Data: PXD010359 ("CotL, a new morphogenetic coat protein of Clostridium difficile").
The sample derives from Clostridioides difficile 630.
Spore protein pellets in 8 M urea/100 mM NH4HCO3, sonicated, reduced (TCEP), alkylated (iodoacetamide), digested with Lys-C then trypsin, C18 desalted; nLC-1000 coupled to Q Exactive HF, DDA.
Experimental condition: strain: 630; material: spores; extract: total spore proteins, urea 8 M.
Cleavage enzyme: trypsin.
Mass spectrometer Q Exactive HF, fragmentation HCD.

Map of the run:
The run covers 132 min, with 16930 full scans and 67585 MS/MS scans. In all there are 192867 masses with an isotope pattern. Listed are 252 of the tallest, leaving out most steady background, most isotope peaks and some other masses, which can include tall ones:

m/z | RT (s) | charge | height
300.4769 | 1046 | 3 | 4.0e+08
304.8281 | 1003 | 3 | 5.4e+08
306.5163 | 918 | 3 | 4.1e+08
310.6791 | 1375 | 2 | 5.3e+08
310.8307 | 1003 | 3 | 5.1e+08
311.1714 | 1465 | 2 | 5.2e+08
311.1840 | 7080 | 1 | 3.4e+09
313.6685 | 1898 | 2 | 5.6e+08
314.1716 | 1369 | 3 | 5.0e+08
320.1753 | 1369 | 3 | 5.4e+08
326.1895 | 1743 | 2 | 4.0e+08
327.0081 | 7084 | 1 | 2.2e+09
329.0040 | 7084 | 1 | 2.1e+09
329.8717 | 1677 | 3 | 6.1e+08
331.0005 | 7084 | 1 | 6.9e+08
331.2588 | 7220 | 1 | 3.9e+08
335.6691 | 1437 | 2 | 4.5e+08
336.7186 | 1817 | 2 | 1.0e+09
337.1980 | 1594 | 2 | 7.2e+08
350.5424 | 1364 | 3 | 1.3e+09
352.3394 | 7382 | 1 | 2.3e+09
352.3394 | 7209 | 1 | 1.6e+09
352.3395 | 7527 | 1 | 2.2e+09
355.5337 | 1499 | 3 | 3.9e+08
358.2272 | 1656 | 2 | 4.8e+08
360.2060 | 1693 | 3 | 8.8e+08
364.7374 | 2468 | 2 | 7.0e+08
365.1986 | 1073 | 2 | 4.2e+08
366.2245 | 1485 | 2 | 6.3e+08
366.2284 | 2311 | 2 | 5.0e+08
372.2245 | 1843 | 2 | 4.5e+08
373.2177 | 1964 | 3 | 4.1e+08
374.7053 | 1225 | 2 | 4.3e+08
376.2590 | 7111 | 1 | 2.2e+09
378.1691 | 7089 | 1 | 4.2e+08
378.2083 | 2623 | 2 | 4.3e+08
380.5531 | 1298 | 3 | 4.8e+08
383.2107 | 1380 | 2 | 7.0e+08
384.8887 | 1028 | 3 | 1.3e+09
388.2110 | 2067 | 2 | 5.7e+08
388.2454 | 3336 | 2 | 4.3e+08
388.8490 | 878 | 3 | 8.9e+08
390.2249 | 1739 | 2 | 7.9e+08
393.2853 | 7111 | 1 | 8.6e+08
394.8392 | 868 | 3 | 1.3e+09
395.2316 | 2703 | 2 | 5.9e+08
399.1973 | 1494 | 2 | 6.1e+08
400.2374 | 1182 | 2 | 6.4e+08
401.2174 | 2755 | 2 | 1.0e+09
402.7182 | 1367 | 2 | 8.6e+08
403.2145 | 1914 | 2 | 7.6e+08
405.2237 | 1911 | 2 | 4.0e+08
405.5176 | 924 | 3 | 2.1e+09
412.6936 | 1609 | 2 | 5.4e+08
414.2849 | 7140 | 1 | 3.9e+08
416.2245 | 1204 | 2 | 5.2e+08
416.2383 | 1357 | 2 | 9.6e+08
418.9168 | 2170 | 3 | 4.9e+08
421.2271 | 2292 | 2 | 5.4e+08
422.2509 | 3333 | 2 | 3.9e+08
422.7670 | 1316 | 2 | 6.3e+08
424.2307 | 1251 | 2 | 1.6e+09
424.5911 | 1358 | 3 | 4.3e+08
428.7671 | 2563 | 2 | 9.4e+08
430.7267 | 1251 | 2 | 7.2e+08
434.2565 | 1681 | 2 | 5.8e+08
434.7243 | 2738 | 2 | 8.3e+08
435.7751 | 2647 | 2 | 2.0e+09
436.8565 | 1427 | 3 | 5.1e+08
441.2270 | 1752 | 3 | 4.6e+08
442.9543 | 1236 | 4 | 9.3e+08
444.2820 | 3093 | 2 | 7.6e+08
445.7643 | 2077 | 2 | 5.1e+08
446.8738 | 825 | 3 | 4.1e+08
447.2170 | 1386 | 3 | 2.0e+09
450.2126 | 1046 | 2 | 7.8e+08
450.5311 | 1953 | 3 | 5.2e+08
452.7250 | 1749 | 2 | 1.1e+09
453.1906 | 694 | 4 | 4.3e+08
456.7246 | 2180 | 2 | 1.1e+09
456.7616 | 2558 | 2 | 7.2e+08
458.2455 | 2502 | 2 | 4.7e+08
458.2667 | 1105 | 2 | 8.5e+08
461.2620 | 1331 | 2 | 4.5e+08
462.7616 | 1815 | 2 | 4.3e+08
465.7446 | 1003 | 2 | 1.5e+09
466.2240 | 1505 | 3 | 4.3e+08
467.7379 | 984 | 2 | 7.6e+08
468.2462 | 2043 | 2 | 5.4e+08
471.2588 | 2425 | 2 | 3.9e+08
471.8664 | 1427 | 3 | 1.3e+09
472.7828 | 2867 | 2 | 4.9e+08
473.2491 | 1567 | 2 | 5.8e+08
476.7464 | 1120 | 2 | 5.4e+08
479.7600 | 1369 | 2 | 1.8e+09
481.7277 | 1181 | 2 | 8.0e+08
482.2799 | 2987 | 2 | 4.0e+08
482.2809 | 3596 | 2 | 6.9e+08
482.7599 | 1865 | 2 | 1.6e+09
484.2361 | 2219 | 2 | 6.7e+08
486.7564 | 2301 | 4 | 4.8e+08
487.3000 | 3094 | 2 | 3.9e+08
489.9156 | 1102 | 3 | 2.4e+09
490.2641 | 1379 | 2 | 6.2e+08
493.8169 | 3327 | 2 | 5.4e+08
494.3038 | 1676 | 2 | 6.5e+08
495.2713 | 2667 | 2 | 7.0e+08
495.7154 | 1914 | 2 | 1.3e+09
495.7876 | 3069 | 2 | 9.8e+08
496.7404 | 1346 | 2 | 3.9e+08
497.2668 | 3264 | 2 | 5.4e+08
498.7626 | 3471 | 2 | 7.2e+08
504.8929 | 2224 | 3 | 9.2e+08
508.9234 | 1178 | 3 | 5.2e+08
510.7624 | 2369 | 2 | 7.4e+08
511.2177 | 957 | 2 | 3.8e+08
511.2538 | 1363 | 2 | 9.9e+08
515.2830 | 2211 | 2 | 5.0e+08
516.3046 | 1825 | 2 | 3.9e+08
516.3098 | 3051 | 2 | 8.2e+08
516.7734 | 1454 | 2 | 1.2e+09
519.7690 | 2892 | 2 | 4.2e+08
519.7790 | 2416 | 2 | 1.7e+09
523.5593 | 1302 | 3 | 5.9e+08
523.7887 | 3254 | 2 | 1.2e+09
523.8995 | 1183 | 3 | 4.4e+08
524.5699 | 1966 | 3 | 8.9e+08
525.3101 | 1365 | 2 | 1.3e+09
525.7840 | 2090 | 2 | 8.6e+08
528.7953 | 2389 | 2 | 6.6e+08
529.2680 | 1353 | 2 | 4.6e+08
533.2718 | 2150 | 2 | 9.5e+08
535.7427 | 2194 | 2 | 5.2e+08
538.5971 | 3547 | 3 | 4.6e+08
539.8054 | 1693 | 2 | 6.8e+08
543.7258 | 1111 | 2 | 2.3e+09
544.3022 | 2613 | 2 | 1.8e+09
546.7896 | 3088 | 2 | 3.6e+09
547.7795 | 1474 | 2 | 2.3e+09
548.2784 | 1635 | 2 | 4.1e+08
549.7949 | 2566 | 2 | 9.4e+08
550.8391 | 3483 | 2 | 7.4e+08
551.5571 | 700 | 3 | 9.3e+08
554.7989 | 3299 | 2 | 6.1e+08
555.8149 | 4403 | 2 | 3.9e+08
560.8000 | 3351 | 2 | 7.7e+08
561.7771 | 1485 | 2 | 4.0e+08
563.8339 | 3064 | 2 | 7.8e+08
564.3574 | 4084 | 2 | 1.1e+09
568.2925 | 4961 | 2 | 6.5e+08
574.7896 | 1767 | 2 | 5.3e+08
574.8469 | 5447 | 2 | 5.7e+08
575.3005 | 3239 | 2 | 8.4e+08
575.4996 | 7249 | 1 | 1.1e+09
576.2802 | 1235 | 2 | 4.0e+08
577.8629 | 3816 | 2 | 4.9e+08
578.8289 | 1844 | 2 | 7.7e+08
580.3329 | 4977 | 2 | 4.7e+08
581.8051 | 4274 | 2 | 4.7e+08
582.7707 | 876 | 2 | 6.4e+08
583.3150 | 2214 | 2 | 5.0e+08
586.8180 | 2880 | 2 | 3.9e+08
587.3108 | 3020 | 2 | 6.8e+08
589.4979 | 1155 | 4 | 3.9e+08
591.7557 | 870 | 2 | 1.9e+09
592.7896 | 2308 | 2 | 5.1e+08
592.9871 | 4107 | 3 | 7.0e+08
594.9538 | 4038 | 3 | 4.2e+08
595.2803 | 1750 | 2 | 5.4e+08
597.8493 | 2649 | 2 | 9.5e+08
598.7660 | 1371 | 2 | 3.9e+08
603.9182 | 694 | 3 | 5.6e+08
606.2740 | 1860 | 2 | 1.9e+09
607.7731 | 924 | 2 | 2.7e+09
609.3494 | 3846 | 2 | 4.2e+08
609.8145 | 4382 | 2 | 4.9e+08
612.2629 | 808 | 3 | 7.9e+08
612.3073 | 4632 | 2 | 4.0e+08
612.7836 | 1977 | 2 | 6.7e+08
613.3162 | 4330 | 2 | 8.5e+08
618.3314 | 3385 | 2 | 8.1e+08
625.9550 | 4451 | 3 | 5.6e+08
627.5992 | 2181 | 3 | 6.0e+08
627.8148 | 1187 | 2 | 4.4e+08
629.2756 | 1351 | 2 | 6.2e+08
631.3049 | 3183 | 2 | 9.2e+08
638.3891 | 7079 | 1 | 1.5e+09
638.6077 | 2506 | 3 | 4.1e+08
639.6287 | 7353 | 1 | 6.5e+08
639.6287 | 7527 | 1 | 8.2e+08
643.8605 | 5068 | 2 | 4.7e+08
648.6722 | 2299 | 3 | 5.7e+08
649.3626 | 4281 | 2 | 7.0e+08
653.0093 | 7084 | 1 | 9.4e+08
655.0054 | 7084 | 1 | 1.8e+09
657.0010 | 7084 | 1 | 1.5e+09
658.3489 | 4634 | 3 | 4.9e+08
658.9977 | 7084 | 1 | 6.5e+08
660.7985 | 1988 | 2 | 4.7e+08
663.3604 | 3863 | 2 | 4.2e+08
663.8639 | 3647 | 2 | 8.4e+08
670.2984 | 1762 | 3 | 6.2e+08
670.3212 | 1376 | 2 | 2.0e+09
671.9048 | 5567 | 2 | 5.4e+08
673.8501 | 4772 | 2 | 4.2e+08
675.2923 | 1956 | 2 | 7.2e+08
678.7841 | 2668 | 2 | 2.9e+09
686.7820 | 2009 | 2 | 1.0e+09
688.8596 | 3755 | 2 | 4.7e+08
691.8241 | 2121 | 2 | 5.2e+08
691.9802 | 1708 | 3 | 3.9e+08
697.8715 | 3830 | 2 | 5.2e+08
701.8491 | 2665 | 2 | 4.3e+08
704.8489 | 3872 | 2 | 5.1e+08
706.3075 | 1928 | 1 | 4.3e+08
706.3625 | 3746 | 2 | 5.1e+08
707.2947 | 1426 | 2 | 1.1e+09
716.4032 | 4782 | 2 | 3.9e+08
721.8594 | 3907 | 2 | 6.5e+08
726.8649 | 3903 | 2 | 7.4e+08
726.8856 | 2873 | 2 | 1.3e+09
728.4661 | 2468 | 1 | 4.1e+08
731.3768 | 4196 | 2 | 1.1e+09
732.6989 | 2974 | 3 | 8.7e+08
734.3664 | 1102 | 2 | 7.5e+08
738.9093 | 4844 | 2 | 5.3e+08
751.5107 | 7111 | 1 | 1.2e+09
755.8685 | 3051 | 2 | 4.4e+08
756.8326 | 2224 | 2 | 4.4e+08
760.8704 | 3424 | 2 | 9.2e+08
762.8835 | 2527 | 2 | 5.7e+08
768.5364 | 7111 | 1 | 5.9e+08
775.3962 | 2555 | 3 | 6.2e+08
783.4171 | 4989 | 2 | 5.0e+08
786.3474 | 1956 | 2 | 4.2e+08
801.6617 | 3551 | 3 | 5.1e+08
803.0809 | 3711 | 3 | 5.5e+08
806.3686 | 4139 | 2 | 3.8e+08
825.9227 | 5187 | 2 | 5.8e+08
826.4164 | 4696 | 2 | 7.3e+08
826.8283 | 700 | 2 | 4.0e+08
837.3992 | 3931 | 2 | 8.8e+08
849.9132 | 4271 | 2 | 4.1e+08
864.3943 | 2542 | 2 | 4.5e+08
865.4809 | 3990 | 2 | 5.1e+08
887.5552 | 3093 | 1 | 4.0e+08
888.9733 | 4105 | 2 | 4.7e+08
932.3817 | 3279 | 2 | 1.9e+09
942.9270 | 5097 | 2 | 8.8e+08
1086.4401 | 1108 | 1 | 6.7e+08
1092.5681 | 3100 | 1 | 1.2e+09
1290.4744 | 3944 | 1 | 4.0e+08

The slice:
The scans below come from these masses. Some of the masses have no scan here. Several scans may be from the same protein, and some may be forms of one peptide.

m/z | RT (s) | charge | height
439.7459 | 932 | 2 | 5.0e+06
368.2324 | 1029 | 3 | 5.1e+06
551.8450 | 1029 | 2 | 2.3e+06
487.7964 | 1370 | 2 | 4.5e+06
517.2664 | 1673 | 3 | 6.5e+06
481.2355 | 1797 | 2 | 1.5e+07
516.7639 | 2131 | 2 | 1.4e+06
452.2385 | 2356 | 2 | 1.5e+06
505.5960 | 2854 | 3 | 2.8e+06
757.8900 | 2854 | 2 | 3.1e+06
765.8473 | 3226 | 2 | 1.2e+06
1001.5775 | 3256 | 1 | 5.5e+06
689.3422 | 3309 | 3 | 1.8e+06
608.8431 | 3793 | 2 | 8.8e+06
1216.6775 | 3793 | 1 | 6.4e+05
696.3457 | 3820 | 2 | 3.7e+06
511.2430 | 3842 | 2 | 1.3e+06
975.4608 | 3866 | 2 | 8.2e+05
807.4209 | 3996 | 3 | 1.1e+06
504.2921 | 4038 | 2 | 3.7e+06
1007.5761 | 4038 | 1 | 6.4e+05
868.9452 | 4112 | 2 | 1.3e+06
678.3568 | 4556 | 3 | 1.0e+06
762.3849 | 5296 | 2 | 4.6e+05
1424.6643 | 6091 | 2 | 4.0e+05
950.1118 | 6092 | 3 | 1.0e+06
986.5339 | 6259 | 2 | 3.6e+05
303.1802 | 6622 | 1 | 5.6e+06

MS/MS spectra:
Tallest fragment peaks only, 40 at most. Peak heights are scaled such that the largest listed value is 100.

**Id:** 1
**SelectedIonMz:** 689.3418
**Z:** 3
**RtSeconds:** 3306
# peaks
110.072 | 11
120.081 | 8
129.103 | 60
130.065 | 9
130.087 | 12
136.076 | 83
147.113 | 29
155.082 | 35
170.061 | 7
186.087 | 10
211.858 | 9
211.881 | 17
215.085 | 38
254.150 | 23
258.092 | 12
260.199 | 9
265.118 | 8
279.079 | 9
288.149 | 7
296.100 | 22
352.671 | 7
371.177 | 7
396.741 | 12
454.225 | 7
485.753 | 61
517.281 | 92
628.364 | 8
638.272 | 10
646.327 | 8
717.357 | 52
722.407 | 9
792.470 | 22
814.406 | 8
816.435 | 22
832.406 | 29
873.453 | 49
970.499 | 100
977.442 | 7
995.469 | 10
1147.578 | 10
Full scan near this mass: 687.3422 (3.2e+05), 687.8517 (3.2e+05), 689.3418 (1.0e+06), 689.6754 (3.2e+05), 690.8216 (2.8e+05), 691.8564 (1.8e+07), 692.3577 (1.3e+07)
Matched peaks: y1 +K = 147.113 | y2 +L = 260.199 | y4 +PC(+57.02) = 517.281 | y5 +E = 646.327 | y6 +A = 717.357 | y7 +V = 816.435 | y8 +G = 873.453 | y9 +P = 970.499 | y9++ = 485.753 | b8 = 832.406 | b9 +Y = 995.469 | y1-H2O = 129.103 | y1-NH3 = 130.087 | b8-H2O = 814.406 | b9-H2O = 977.442 | internal PG = 155.082 | internal PGV = 254.150 | internal PC(+57.02) = 258.092 | internal YT = 265.118 | internal PC(+57.02)L = 371.177 | imm Y = 136.076
Peptide call: TKDDLSTAYTPGVAEPC(+57.02)LK
Assignment confidence: confident, 99%
Other contenders: nothing close

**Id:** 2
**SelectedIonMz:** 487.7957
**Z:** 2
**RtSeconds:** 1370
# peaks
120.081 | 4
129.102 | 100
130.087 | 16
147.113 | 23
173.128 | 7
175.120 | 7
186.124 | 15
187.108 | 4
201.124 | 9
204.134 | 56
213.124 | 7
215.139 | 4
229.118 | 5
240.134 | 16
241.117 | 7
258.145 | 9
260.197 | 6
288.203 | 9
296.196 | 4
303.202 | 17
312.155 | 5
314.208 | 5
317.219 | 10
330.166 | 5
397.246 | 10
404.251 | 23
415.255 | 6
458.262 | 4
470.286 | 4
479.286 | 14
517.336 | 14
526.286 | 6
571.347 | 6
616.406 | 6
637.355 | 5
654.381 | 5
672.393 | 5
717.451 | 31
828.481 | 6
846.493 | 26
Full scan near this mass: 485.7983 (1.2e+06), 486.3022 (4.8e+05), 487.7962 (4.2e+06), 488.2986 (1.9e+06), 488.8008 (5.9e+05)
Matched peaks: y1 +K = 147.113 | y2 +G = 204.134 | y3 +V = 303.202 | y4 +T = 404.251 | y5 +I = 517.336 | y6 +V = 616.406 | y7 +T = 717.451 | y8 +E = 846.493 | b2 +KE = 258.145 | b4 +TV = 458.262 | b5 +I = 571.347 | b6 +T = 672.393 | b8 +VG = 828.481 | y1-H2O = 129.102 | y1-NH3 = 130.087 | y2-H2O = 186.124 | y2-NH3 = 187.108 | b2-H2O = 240.134 | b2-NH3 = 241.117 | b6-H2O = 654.381 | parent-NH3++ = 479.286 | internal TV-CO = 173.128 | internal TV = 201.124 | internal IT = 215.139 | internal TVI-H2O = 296.196 | internal ETV-H2O = 312.155 | internal TVI = 314.208 | internal ETV = 330.166 | internal TVIT = 415.255
Peptide call: KETVITVGK
Assignment confidence: confident, 99%
Other contenders: nothing close

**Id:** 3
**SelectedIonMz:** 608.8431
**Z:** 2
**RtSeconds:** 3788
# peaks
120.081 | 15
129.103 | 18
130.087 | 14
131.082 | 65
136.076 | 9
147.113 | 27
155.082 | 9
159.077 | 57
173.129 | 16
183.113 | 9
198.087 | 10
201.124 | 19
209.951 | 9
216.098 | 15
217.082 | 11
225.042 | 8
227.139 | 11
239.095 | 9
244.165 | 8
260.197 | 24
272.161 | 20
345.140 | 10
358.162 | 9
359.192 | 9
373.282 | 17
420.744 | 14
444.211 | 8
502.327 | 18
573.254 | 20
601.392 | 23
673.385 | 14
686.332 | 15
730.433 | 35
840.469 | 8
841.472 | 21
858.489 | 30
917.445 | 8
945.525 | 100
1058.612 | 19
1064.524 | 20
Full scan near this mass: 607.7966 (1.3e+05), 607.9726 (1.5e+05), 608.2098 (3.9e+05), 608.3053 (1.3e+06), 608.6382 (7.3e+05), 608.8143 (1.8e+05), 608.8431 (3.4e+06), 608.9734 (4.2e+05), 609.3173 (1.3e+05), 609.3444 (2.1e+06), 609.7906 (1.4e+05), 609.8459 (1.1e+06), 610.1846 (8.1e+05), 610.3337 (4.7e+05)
Matched peaks: y1 +K = 147.113 | y2 +L = 260.197 | y3 +I = 373.282 | y4 +E = 502.327 | y5 +V = 601.392 | y6 +E = 730.433 | y7 +Q = 858.489 | y8 +S = 945.525 | y9 +L = 1058.612 | b2 +SA = 159.077 | b3 +L = 272.161 | b4 +S = 359.192 | y1-H2O = 129.103 | y1-NH3 = 130.087 | y7-NH3 = 841.472 | y7-H2O++ = 420.744 | a2 = 131.082 | a3 = 244.165 | internal LS-CO = 173.129 | internal LS-H2O = 183.113 | internal SQ-H2O = 198.087 | internal LS = 201.124 | internal SQ = 216.098 | internal SQE = 345.140 | internal EVE = 358.162 | internal SQEV = 444.211
Peptide call: SALSQEVEILK
Assignment confidence: confident, 99%
Other contenders: nothing close

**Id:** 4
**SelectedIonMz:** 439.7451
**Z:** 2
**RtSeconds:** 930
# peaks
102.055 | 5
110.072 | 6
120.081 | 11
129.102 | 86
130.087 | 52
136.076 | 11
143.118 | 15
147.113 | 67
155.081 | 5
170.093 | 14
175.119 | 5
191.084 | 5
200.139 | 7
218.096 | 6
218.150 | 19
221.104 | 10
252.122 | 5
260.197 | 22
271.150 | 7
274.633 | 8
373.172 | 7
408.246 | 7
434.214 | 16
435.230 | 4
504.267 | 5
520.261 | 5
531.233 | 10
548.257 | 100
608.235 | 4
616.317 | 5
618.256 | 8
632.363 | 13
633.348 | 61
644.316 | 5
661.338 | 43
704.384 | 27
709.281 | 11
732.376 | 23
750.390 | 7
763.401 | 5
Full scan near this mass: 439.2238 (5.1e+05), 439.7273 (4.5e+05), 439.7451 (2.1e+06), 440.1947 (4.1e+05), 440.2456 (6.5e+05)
Matched peaks: y1 +K = 147.113 | y2 +A = 218.150 | b2 +RN = 271.150 | b3 +Y = 434.214 | b4 +N = 548.257 | b4++ = 274.633 | b5 +I = 661.338 | b6 +A = 732.376 | y1-H2O = 129.102 | y1-NH3 = 130.087 | y2-H2O = 200.139 | b4-NH3 = 531.233 | b5-NH3 = 644.316 | a4 = 520.261 | a5 = 633.348 | a6 = 704.384 | imm Y = 136.076
Peptide call: RNYNIAK
Assignment confidence: confident, 99%
Other contenders: nothing close
Looks chimeric with: NMKEDLK [z=2] - y2 = 260.197 | y4 = 504.267 | b5 = 618.256 | y5 = 632.363 | y6 = 763.401

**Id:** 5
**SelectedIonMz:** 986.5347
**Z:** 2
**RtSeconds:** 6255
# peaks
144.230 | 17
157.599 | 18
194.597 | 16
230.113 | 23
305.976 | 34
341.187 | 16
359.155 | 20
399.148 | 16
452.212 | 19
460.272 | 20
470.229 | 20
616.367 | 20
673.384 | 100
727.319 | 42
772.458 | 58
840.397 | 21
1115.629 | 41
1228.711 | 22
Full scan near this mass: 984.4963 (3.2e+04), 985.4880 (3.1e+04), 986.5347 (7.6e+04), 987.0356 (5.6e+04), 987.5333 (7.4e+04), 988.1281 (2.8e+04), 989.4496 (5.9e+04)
Matched peaks: y4 = 460.272 | y6 +GV = 616.367 | y7 +G = 673.384 | y8 +V = 772.458 | y11 +TEI = 1115.629 | y12 +I = 1228.711 | b5-NH3 = 470.229 | b7-NH3 = 727.319 | b8-NH3 = 840.397 | internal TQ = 230.113 | internal TQE = 359.155
Peptide call: QSAVTQEITEIVGGVEALK
Assignment confidence: fairly confident, 90%
Other contenders: nothing close

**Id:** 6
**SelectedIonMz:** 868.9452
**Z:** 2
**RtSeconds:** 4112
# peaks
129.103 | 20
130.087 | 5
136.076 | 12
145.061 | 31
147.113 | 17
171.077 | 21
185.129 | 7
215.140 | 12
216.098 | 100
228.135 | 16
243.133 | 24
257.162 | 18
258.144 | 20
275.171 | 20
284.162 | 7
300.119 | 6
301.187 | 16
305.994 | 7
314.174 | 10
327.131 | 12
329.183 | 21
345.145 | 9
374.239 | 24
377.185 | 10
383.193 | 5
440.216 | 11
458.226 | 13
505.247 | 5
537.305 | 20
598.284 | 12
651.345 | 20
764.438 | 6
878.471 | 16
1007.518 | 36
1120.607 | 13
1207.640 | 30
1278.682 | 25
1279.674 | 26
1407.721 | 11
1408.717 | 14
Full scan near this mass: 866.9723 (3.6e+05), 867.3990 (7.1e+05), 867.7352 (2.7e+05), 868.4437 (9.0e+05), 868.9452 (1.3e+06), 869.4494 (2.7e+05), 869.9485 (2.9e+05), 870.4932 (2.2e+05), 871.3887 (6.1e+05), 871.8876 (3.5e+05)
Matched peaks: y1 +K = 147.113 | y2 +Q = 275.171 | y3 +V = 374.239 | y4 +Y = 537.305 | y5 +N = 651.345 | y6 +L = 764.438 | y7 +N = 878.471 | y8 +E = 1007.518 | y9 +I = 1120.607 | y10 +S = 1207.640 | y11 +A = 1278.682 | y12 +E = 1407.721 | b2 +SG = 145.061 | b3 +A = 216.098 | b4 +L = 329.183 | b5 +E = 458.226 | y1-H2O = 129.103 | y1-NH3 = 130.087 | y2-H2O = 257.162 | y2-NH3 = 258.144 | b5-H2O = 440.216 | b7-H2O = 598.284 | a4 = 301.187 | internal AL = 185.129 | internal LE-CO = 215.140 | internal NL = 228.135 | internal LE = 243.133 | internal ALE = 314.174 | internal NYV = 377.185 | imm Y = 136.076 | y11 isotope = 1279.674 | y12 isotope = 1408.717
Peptide call: SGALEASIENLNYVQK isolated at M+1
Assignment confidence: confident, 99%
Other contenders: nothing close

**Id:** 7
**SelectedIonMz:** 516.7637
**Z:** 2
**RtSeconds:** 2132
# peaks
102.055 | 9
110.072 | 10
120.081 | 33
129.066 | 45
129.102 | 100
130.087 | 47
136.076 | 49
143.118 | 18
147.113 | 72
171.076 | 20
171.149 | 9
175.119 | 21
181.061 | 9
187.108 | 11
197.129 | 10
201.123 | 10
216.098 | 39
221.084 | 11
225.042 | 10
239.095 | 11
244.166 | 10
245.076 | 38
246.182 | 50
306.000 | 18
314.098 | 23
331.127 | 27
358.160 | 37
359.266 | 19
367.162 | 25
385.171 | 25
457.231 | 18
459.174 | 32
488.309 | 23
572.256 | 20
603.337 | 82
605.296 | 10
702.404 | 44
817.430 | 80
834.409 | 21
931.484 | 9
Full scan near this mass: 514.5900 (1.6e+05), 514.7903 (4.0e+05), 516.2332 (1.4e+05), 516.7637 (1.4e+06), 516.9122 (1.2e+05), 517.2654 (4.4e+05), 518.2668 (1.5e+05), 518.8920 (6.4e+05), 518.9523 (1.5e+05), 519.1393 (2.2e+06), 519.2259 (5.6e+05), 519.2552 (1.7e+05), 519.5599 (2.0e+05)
Matched peaks: y1 +K = 147.113 | y2 +V = 246.182 | y3 +I = 359.266 | y4 +E = 488.309 | y5 +D = 603.337 | y6 +V = 702.404 | y7 +D = 817.430 | y8 +N = 931.484 | b2 +TN = 216.098 | b3 +D = 331.127 | y1-H2O = 129.102 | y1-NH3 = 130.087 | y8-H2O++ = 457.231 | b3-NH3 = 314.098 | internal DE = 245.076 | internal DEI = 358.160 | internal DVDE = 459.174 | imm E = 102.055
Peptide call: TNDVDEIVK
Assignment confidence: confident, 99%
Other contenders: nothing close

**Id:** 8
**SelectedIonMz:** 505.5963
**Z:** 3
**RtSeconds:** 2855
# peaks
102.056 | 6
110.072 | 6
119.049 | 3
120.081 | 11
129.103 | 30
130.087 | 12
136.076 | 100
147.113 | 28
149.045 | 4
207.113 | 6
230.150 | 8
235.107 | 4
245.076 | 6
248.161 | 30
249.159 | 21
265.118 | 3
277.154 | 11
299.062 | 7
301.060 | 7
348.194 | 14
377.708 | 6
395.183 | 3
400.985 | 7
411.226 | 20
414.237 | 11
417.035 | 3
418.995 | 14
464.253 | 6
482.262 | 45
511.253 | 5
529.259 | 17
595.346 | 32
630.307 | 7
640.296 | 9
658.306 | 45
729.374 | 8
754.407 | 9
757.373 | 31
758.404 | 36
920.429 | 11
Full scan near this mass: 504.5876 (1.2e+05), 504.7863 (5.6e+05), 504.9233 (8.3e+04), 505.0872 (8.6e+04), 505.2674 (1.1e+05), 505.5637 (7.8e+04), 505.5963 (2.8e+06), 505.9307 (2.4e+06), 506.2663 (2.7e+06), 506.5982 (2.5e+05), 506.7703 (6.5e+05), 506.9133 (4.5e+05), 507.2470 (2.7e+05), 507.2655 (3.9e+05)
Matched peaks: y1 +K = 147.113 | y2 +T = 248.161 | y3 +Y = 411.226 | y4 +A = 482.262 | y5 +I = 595.346 | y6 +Y = 758.404 | b4 = 414.237 | b5 +D = 529.259 | b6 +E = 658.306 | b7 +V = 757.373 | b8 +Y = 920.429 | y1-H2O = 129.103 | y1-NH3 = 130.087 | y2-H2O = 230.150 | y4-H2O = 464.253 | b5-H2O = 511.253 | b6-H2O = 640.296 | a6 = 630.307 | a7 = 729.374 | internal AY-CO = 207.113 | internal AY = 235.107 | internal DE = 245.076 | internal YI-CO = 249.159 | internal YT = 265.118 | internal YI = 277.154 | internal YIA = 348.194 | imm E = 102.056 | imm Y = 136.076
Peptide call: KGEVDEVYIAYTK
Assignment confidence: confident, 99%
Other contenders: nothing close

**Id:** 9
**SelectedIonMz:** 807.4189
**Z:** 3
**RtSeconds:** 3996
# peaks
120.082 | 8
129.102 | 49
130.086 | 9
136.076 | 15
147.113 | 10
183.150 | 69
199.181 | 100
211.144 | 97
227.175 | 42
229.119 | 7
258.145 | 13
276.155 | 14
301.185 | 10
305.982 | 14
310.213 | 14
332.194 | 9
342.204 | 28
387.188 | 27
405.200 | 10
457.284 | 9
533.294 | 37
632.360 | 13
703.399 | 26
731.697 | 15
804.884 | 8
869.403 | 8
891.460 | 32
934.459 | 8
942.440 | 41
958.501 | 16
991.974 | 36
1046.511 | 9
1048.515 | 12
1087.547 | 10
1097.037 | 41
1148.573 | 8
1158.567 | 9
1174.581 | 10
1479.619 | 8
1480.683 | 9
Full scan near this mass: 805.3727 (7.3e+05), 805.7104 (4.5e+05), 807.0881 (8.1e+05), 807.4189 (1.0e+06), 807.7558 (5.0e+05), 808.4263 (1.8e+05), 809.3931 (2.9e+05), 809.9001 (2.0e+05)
Matched peaks: y1 +K = 147.113 | y2 +E = 276.155 | y3 +E = 405.200 | y4 +K = 533.294 | y5 +V = 632.360 | y6 +A = 703.399 | y8 +GM = 891.460 | y10 +EQ = 1148.573 | y16++ = 942.440 | y17++ +V = 991.974 | y18++ +L = 1048.515 | y19++ +P = 1097.037 | y19+++ = 731.697 | b2 +LL = 227.175 | y1-H2O = 129.102 | y1-NH3 = 130.086 | y2-H2O = 258.145 | y3-H2O = 387.188 | a2 = 199.181 | internal LP-CO = 183.150 | internal LP = 211.144 | internal PLV = 310.213 | internal PLVF = 457.284 | imm F = 120.082
Peptide call: LLPLVFEKDTDEQGMAVKEEK isolated at M+1
Assignment confidence: confident, 99%
Other contenders: nothing close

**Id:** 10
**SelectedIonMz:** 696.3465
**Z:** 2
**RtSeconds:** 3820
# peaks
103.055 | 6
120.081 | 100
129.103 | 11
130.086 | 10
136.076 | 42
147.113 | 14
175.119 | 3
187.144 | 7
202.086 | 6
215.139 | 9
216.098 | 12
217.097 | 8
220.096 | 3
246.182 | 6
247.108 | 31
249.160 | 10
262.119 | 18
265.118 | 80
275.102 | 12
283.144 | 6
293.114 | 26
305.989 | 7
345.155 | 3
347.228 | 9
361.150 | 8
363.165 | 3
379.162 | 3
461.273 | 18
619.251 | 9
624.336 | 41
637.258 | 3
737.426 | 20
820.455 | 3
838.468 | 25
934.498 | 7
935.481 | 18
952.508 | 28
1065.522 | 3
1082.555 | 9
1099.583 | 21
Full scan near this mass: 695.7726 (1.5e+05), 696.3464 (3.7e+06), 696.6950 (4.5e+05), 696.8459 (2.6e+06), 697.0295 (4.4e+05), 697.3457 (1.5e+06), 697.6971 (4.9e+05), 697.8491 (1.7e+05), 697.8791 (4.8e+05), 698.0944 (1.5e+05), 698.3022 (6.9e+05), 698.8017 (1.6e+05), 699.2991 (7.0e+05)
Matched peaks: y1 +K = 147.113 | y2 +V = 246.182 | y3 +T = 347.228 | y4 +N = 461.273 | y5 +Y = 624.336 | y6 +L = 737.426 | y7 +T = 838.468 | y8 +N = 952.508 | y9 +F = 1099.583 | b2 +EY = 293.114 | y1-H2O = 129.103 | y1-NH3 = 130.086 | y7-H2O = 820.455 | y8-H2O = 934.498 | y8-NH3 = 935.481 | y9-NH3 = 1082.555 | b2-H2O = 275.102 | b5-H2O = 637.258 | a2 = 265.118 | internal TL-CO = 187.144 | internal TL = 215.139 | internal NT = 216.098 | internal FN = 262.119 | internal FNT-H2O = 345.155 | internal YNT-H2O = 361.150 | internal FNT = 363.165 | internal YNT = 379.162 | imm F = 120.081 | imm Y = 136.076
Peptide call: EYFNTLYNTVK
Assignment confidence: confident, 99%
Other contenders: nothing close

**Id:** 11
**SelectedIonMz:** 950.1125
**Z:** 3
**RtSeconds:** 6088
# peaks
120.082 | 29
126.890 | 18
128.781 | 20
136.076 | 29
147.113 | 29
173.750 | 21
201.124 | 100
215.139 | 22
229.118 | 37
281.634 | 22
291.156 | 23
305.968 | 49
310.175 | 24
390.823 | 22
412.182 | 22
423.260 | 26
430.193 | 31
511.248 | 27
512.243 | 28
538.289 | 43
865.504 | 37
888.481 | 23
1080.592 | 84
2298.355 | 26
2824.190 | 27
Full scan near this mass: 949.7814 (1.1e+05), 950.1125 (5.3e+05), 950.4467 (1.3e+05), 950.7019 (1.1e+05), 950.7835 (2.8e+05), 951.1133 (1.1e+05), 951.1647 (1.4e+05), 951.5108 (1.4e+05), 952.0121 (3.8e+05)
Matched peaks: y1 +K = 147.113 | y2 +Y = 310.175 | y3 +L = 423.260 | y4 +D = 538.289 | y7 +TII = 865.504 | y9 +SQ = 1080.592 | b2 +DI = 229.118 | b4 +NS = 430.193 | b4-H2O = 412.182 | b5-H2O = 511.248 | a2 = 201.124 | internal TI = 215.139 | imm Y = 136.076
Peptide call: DINSVEAC(+57.02)GYEDATEISQTIIDLYK isolated at M+1
Assignment confidence: fairly confident, 90%
Other contenders: nothing close

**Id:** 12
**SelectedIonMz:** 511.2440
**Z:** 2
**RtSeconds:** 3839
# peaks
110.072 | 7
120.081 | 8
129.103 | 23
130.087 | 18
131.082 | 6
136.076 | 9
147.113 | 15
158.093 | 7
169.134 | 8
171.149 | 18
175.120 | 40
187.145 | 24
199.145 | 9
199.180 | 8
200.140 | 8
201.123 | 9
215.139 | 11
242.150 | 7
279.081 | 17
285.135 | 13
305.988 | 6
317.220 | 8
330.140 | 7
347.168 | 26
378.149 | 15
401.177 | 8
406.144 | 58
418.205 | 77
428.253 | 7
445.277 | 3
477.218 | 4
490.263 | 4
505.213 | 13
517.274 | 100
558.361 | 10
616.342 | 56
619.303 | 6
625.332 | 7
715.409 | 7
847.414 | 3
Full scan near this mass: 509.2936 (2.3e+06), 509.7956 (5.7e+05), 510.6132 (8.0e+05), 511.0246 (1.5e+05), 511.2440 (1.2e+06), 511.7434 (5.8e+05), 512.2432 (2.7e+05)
Matched peaks: y1 +R = 175.120 | y3 +GD = 347.168 | y4 +A = 418.205 | y5 +V = 517.274 | y6 +V = 616.342 | y7 +V = 715.409 | b3 +C(+39.99)YV = 406.144 | b4 +V = 505.213 | y1-NH3 = 158.093 | y3-NH3 = 330.140 | y4-NH3 = 401.177 | a2 = 279.081 | a3 = 378.149 | a4 = 477.218 | internal VV-CO = 171.149 | internal VV = 199.145 | imm Y = 136.076
Peptide call: C(+39.99)YVVVAGDR
Assignment confidence: leaning, 75%
Other contenders: other [doubtful, 25%]

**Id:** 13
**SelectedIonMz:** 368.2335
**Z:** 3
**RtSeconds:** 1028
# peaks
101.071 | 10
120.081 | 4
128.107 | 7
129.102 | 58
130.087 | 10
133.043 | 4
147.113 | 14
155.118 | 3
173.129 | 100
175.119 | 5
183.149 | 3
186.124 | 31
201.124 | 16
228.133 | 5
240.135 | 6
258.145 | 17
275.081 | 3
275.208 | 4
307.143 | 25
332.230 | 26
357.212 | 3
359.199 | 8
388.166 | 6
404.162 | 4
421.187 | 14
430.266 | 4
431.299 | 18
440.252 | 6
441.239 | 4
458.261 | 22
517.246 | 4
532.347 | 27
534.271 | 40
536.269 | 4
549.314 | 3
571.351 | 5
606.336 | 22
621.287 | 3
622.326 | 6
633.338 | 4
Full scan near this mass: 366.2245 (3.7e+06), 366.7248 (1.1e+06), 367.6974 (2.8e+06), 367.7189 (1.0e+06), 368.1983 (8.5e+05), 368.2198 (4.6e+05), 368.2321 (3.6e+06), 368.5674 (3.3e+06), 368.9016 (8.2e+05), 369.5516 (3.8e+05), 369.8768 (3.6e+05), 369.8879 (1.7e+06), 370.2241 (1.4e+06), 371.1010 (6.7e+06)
Relative to scan 2, this peptide measures about 128.10 Da heavier. The peaks in common include scan 2's b2, b4, b5 and y1. Shifted by that mass: that scan's y2 to 332.230 (y3 here), y3 to 431.299 (y4 here), y4 to 532.347 (y5 here).
Matched peaks: y1 +K = 147.113 | y2 +K = 275.208 | y3 +G = 332.230 | y4 +V = 431.299 | y5 +T = 532.347 | b2 +KE = 258.145 | b4 +TV = 458.261 | b5 +I = 571.351 | y1-H2O = 129.102 | y1-NH3 = 130.087 | b2-H2O = 240.135 | b4-H2O = 440.252 | b4-NH3 = 441.239 | a4 = 430.266
Peptide call: KETVITVGKK
Assignment confidence: confident, 99%
Other contenders: nothing close

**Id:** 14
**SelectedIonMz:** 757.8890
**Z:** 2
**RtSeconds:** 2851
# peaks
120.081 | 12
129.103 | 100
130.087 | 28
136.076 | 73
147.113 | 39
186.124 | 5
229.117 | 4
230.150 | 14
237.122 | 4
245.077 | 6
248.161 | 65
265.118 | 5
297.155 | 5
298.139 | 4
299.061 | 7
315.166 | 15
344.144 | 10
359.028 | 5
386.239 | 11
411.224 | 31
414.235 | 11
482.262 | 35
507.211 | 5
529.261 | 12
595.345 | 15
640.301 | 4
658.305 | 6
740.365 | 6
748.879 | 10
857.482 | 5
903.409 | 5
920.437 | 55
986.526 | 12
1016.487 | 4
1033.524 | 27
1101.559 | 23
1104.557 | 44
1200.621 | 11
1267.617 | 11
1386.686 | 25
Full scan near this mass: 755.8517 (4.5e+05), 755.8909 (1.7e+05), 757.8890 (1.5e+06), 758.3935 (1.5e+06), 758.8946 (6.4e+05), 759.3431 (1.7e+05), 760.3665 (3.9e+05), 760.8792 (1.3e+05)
Same neutral mass as scan 8, at another charge and at about the same time. Shared peaks include scan 8's b5, b6, b8, y1, y2, y3, y4 and y5.
Matched peaks: y1 +K = 147.113 | y2 +T = 248.161 | y3 +Y = 411.224 | y4 +A = 482.262 | y5 +I = 595.345 | y7 +VY = 857.482 | y8 +E = 986.526 | y9 +D = 1101.559 | y10 +V = 1200.621 | y12 +GE = 1386.686 | b2 +KG = 186.124 | b3 +E = 315.166 | b4 +V = 414.235 | b5 +D = 529.261 | b6 +E = 658.305 | b8 +VY = 920.437 | b9 +I = 1033.524 | b10 +A = 1104.557 | b11 +Y = 1267.617 | y1-H2O = 129.103 | y1-NH3 = 130.087 | y2-H2O = 230.150 | b3-H2O = 297.155 | b3-NH3 = 298.139 | b6-H2O = 640.301 | b8-NH3 = 903.409 | b9-NH3 = 1016.487 | a4 = 386.239 | parent-H2O++ = 748.879 | internal EV = 229.117 | internal YT-CO = 237.122 | internal DE = 245.077 | internal YT = 265.118 | internal EVD = 344.144 | internal DEVY = 507.211 | imm Y = 136.076
Peptide call: KGEVDEVYIAYTK
Assignment confidence: confident, 99%
Other contenders: nothing close

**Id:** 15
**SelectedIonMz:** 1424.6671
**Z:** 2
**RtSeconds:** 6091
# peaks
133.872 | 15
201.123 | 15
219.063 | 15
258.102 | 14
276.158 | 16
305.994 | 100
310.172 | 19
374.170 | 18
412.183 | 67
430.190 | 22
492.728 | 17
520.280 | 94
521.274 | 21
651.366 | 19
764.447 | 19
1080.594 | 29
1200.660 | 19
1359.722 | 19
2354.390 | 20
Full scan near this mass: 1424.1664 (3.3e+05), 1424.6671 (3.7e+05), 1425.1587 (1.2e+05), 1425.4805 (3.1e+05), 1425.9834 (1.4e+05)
Matched peaks: y2 +YK = 310.172 | y5 +IDL = 651.366 | y6 +I = 764.447 | y9 +SQT = 1080.594 | b4 = 430.190 | y4-H2O = 520.280 | b4-H2O = 412.183 | a2 = 201.123
Peptide call: DINSVEAC(+57.02)GYEDATEISQTIIDLYK isolated at M+1
Assignment confidence: tentative, 60%
Other contenders: other [tentative, 40%]

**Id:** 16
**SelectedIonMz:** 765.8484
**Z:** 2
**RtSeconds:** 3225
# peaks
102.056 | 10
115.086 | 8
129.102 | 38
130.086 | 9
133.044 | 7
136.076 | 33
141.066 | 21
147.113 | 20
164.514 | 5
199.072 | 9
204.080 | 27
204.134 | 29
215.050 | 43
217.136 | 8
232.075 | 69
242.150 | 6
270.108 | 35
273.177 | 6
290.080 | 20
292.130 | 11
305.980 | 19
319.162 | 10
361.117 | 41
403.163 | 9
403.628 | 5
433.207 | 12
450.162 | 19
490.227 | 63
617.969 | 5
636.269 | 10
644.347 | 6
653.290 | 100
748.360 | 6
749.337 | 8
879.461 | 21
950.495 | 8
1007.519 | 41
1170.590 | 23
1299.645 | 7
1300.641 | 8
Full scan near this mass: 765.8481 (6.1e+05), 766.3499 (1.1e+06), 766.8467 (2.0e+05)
Matched peaks: y1 +K = 147.113 | y2 +G = 204.134 | y3 +D = 319.162 | y4 +N = 433.207 | y5 +G = 490.227 | y6 +Y = 653.290 | y8 +LI = 879.461 | y9 +A = 950.495 | y10 +G = 1007.519 | y11 +Y = 1170.590 | b2 +AC(+57.02) = 232.075 | b3 +E = 361.117 | y1-H2O = 129.102 | y1-NH3 = 130.086 | y6-NH3 = 636.269 | y7-H2O = 748.360 | a2 = 204.080 | internal GAL = 242.150 | internal C(+57.02)E = 290.080 | internal YGA = 292.130 | internal YGND = 450.162 | imm E = 102.056 | imm C(cam) = 133.044 | imm Y = 136.076
Peptide call: AC(+57.02)EYGALIYGNDGK
Assignment confidence: confident, 99%
Other contenders: nothing close

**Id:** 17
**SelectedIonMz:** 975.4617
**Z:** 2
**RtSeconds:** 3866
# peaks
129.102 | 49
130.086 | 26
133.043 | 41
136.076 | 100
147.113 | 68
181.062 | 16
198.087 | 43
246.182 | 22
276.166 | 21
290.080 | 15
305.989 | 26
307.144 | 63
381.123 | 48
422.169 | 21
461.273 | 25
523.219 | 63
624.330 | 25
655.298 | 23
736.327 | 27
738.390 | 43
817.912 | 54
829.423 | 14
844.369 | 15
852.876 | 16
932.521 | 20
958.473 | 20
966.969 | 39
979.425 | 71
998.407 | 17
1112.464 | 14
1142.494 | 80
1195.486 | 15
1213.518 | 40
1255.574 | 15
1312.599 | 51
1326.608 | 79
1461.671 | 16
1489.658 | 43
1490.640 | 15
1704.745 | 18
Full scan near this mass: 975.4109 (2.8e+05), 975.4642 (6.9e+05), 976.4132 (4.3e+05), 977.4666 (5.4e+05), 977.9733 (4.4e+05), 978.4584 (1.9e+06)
Relative to scan 10, the neutral mass is about 558.23 Da heavier. Shared peaks include scan 10's y1, y2, y4 and y5.
Matched peaks: y1 +K = 147.113 | y2 +V = 246.182 | y4 +NT = 461.273 | y5 +Y = 624.330 | y13++ = 817.912 | b8 = 998.407 | b9 +N = 1112.464 | b10 +T = 1213.518 | b11 +L = 1326.608 | b12 +Y = 1489.658 | b14 +NT = 1704.745 | b14++ = 852.876 | y1-H2O = 129.102 | y1-NH3 = 130.086 | b10-H2O = 1195.486 | b12-H2O++ = 736.327 | b14-NH3++ = 844.369 | a12 = 1461.671 | imm Y = 136.076
Peptide call: AEDSREYFNTLYNTVK
Assignment confidence: fairly confident, 95%
Other contenders: nothing close
Looks chimeric with: YGC(+57.02)EQGLYGWNVTDC(+57.02)K [z=2] - y2 = 307.144 | b3 = 381.123 | y3 = 422.169 | y4 = 523.219 | y8 = 979.425 | y9 = 1142.494 | y10 = 1255.574 | y11 = 1312.599

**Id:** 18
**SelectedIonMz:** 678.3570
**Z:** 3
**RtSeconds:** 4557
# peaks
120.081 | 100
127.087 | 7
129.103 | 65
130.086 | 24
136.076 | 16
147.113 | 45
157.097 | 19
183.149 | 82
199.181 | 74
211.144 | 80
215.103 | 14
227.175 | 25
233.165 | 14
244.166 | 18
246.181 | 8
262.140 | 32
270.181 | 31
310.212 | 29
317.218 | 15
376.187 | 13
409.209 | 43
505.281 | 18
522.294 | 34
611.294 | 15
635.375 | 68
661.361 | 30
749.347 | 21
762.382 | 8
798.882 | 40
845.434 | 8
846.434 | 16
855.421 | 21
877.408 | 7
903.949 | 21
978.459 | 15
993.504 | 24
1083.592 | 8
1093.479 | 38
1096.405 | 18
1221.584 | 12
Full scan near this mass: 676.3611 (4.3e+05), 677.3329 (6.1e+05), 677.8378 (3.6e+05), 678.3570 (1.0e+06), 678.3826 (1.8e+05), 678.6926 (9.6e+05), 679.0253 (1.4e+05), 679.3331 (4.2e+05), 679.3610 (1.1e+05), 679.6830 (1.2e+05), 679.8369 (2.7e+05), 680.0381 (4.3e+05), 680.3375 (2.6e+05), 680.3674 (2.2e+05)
Matched peaks: y1 +K = 147.113 | y2 +V = 246.181 | y3 +A = 317.218 | y5 +GM = 505.281 | y7 +EQ = 762.382 | y8 +D = 877.408 | y9 +T = 978.459 | y10 +D = 1093.479 | y11 +K = 1221.584 | y11++ = 611.294 | y13++ +FE = 749.347 | y14++ +V = 798.882 | y15++ +L = 855.421 | y16++ +P = 903.949 | b2 +LL = 227.175 | y1-H2O = 129.103 | y1-NH3 = 130.086 | a2 = 199.181 | internal LP-CO = 183.149 | internal LP = 211.144 | internal PLV = 310.212 | internal VFE = 376.187 | imm F = 120.081
Peptide call: LLPLVFEKDTDEQGMAVK
Assignment confidence: confident, 99%
Other contenders: nothing close

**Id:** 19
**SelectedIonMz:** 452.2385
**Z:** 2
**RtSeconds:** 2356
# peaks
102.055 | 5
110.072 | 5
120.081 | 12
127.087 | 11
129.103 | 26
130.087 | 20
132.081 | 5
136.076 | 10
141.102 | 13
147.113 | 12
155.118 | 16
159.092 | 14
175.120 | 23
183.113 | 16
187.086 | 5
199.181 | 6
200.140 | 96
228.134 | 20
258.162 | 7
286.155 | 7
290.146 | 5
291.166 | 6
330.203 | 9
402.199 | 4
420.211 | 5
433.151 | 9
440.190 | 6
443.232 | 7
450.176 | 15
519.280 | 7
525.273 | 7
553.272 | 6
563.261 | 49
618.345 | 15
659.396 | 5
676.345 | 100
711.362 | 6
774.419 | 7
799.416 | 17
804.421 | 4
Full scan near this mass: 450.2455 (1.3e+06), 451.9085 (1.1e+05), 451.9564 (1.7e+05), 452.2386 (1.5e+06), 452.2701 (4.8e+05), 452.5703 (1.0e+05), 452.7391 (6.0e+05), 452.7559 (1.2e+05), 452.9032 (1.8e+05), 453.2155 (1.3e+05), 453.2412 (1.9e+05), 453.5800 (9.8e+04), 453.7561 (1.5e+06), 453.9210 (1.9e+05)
Matched peaks: y1 +R = 175.120 | y2 +D = 290.146 | y3 +C(+57.02) = 450.176 | y4 +L = 563.261 | y5 +I = 676.345 | b2 +NI = 228.134 | y3-NH3 = 433.151 | a2 = 200.140 | parent-H2O++ = 443.232
Peptide call: NIILC(+57.02)DR
Assignment confidence: confident, 99%
Other contenders: nothing close

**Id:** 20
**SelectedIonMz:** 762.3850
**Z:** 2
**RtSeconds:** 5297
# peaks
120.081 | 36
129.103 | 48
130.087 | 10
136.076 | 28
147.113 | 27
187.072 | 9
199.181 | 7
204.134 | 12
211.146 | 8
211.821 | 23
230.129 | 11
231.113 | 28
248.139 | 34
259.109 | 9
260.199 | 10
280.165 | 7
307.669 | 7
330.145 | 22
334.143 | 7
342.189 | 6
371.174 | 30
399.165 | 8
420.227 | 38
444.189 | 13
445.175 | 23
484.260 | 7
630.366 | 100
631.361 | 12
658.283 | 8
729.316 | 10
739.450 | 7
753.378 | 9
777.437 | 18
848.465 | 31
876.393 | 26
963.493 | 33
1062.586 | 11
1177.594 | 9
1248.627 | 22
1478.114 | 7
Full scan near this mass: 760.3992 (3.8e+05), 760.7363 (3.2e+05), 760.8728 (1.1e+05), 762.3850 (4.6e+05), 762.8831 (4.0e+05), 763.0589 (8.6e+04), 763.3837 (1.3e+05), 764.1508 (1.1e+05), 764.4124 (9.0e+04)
Matched peaks: y1 +K = 147.113 | y2 +L = 260.199 | y3 +C(+57.02) = 420.227 | y5 +PI = 630.366 | y6 +F = 777.437 | y7 +A = 848.465 | y8 +D = 963.493 | y9 +V = 1062.586 | y10 +D = 1177.594 | y11 +A = 1248.627 | y1-H2O = 129.103 | y1-NH3 = 130.087 | b2-NH3 = 259.109 | b3-NH3 = 330.145 | b4-H2O = 444.189 | b4-NH3 = 445.175 | b6-H2O = 658.283 | b7-H2O = 729.316 | b8-H2O = 876.393 | a2 = 248.139 | parent-H2O++ = 753.378 | internal AD = 187.072 | internal PI = 211.146 | internal PIC(+57.02) = 371.174 | internal PIC(+57.02)L = 484.260 | imm F = 120.081
Peptide call: QFADVDAFPIC(+57.02)LK
Assignment confidence: confident, 99%
Other contenders: nothing close

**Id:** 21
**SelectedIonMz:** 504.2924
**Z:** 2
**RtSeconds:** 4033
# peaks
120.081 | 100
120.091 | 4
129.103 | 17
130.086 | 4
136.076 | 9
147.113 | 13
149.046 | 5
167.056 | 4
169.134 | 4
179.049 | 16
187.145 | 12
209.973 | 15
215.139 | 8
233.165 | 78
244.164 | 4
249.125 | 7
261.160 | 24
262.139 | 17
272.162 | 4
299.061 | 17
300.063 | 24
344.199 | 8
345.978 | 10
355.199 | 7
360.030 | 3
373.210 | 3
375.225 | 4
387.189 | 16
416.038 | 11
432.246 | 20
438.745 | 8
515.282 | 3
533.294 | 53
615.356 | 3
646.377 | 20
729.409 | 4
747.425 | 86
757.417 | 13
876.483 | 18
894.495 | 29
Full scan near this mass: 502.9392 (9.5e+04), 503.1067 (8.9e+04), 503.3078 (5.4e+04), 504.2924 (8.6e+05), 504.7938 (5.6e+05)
Matched peaks: y1 +K = 147.113 | y2 +D = 262.139 | y3 +L = 375.225 | y4 +G = 432.246 | y5 +T = 533.294 | y6 +I = 646.377 | y7 +T = 747.425 | y8 +F = 894.495 | b2 +IF = 261.160 | y1-H2O = 129.103 | y1-NH3 = 130.086 | y5-H2O = 515.282 | y7-H2O = 729.409 | y8-H2O = 876.483 | y8-H2O++ = 438.745 | b3-H2O = 344.199 | b6-H2O = 615.356 | a2 = 233.165 | internal TI-CO = 187.145 | internal TI = 215.139 | internal FT = 249.125 | internal ITG = 272.162 | internal TITG = 373.210 | internal TGLD = 387.189 | imm F = 120.081
Peptide call: IFTITGLDK
Assignment confidence: confident, 99%
Other contenders: nothing close

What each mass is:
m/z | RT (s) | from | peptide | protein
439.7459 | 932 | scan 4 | RNYNIAK | atpG
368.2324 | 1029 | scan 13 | KETVITVGKK | atpG
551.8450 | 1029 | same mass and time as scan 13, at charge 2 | KETVITVGKK | atpG
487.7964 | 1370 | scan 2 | KETVITVGK | atpG
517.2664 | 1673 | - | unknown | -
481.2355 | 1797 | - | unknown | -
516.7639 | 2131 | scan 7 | TNDVDEIVK | NAD-dependent malic enzyme (Q18AK8)
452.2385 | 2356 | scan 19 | NIILC(+57.02)DR | NAD-dependent malic enzyme (Q18AK8)
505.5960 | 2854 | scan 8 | KGEVDEVYIAYTK | atpG
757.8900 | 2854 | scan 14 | KGEVDEVYIAYTK | atpG
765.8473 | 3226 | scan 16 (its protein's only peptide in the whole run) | AC(+57.02)EYGALIYGNDGK | Oxidoreductase, Fe-S subunit (Q185W6) (rests on one peptide)
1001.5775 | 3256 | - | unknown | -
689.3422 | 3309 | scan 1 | TKDDLSTAYTPGVAEPC(+57.02)LK | NAD-dependent malic enzyme (Q18AK8)
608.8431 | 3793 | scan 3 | SALSQEVEILK | atpG
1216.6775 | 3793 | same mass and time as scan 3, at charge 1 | SALSQEVEILK | atpG
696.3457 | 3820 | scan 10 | EYFNTLYNTVK | atpG
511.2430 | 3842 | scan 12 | C(+39.99)YVVVAGDR (uncertain) | atpG, if the peptide is right
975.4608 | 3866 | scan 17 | AEDSREYFNTLYNTVK | atpG
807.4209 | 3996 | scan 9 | LLPLVFEKDTDEQGMAVKEEK isolated at M+1 | atpG
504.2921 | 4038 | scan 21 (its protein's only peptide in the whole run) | IFTITGLDK | rsbV (rests on one peptide)
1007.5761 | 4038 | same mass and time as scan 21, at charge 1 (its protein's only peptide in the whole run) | IFTITGLDK | rsbV (rests on one peptide)
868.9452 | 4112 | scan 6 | SGALEASIENLNYVQK isolated at M+1 | NAD-dependent malic enzyme (Q18AK8)
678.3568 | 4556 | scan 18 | LLPLVFEKDTDEQGMAVK | atpG
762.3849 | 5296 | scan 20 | QFADVDAFPIC(+57.02)LK | NAD-dependent malic enzyme (Q18AK8)
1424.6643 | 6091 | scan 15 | DINSVEAC(+57.02)GYEDATEISQTIIDLYK isolated at M+1 (uncertain) | atpG, if the peptide is right
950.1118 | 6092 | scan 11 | DINSVEAC(+57.02)GYEDATEISQTIIDLYK isolated at M+1 | atpG
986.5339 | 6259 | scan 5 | QSAVTQEITEIVGGVEALK | atpG
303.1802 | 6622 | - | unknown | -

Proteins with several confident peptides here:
- Scans 1, 6, 7, 19 and 20: 5 peptides of NAD-dependent malic enzyme (CD630_10050, Q18AK8). These scans cover residues 31-49, 100-121 and 214-236 of its 394 residues.
- Scans 2, 3, 4, 5, 8, 9, 10, 11, 13, 14, 17 and 18: 11 peptides of ATP synthase gamma chain (atpG, Q180W7). These scans cover residues 41-56, 109-118, 126-170, 173-204 and 274-292 of its 292 residues. Scans 12 and 15 may belong here too.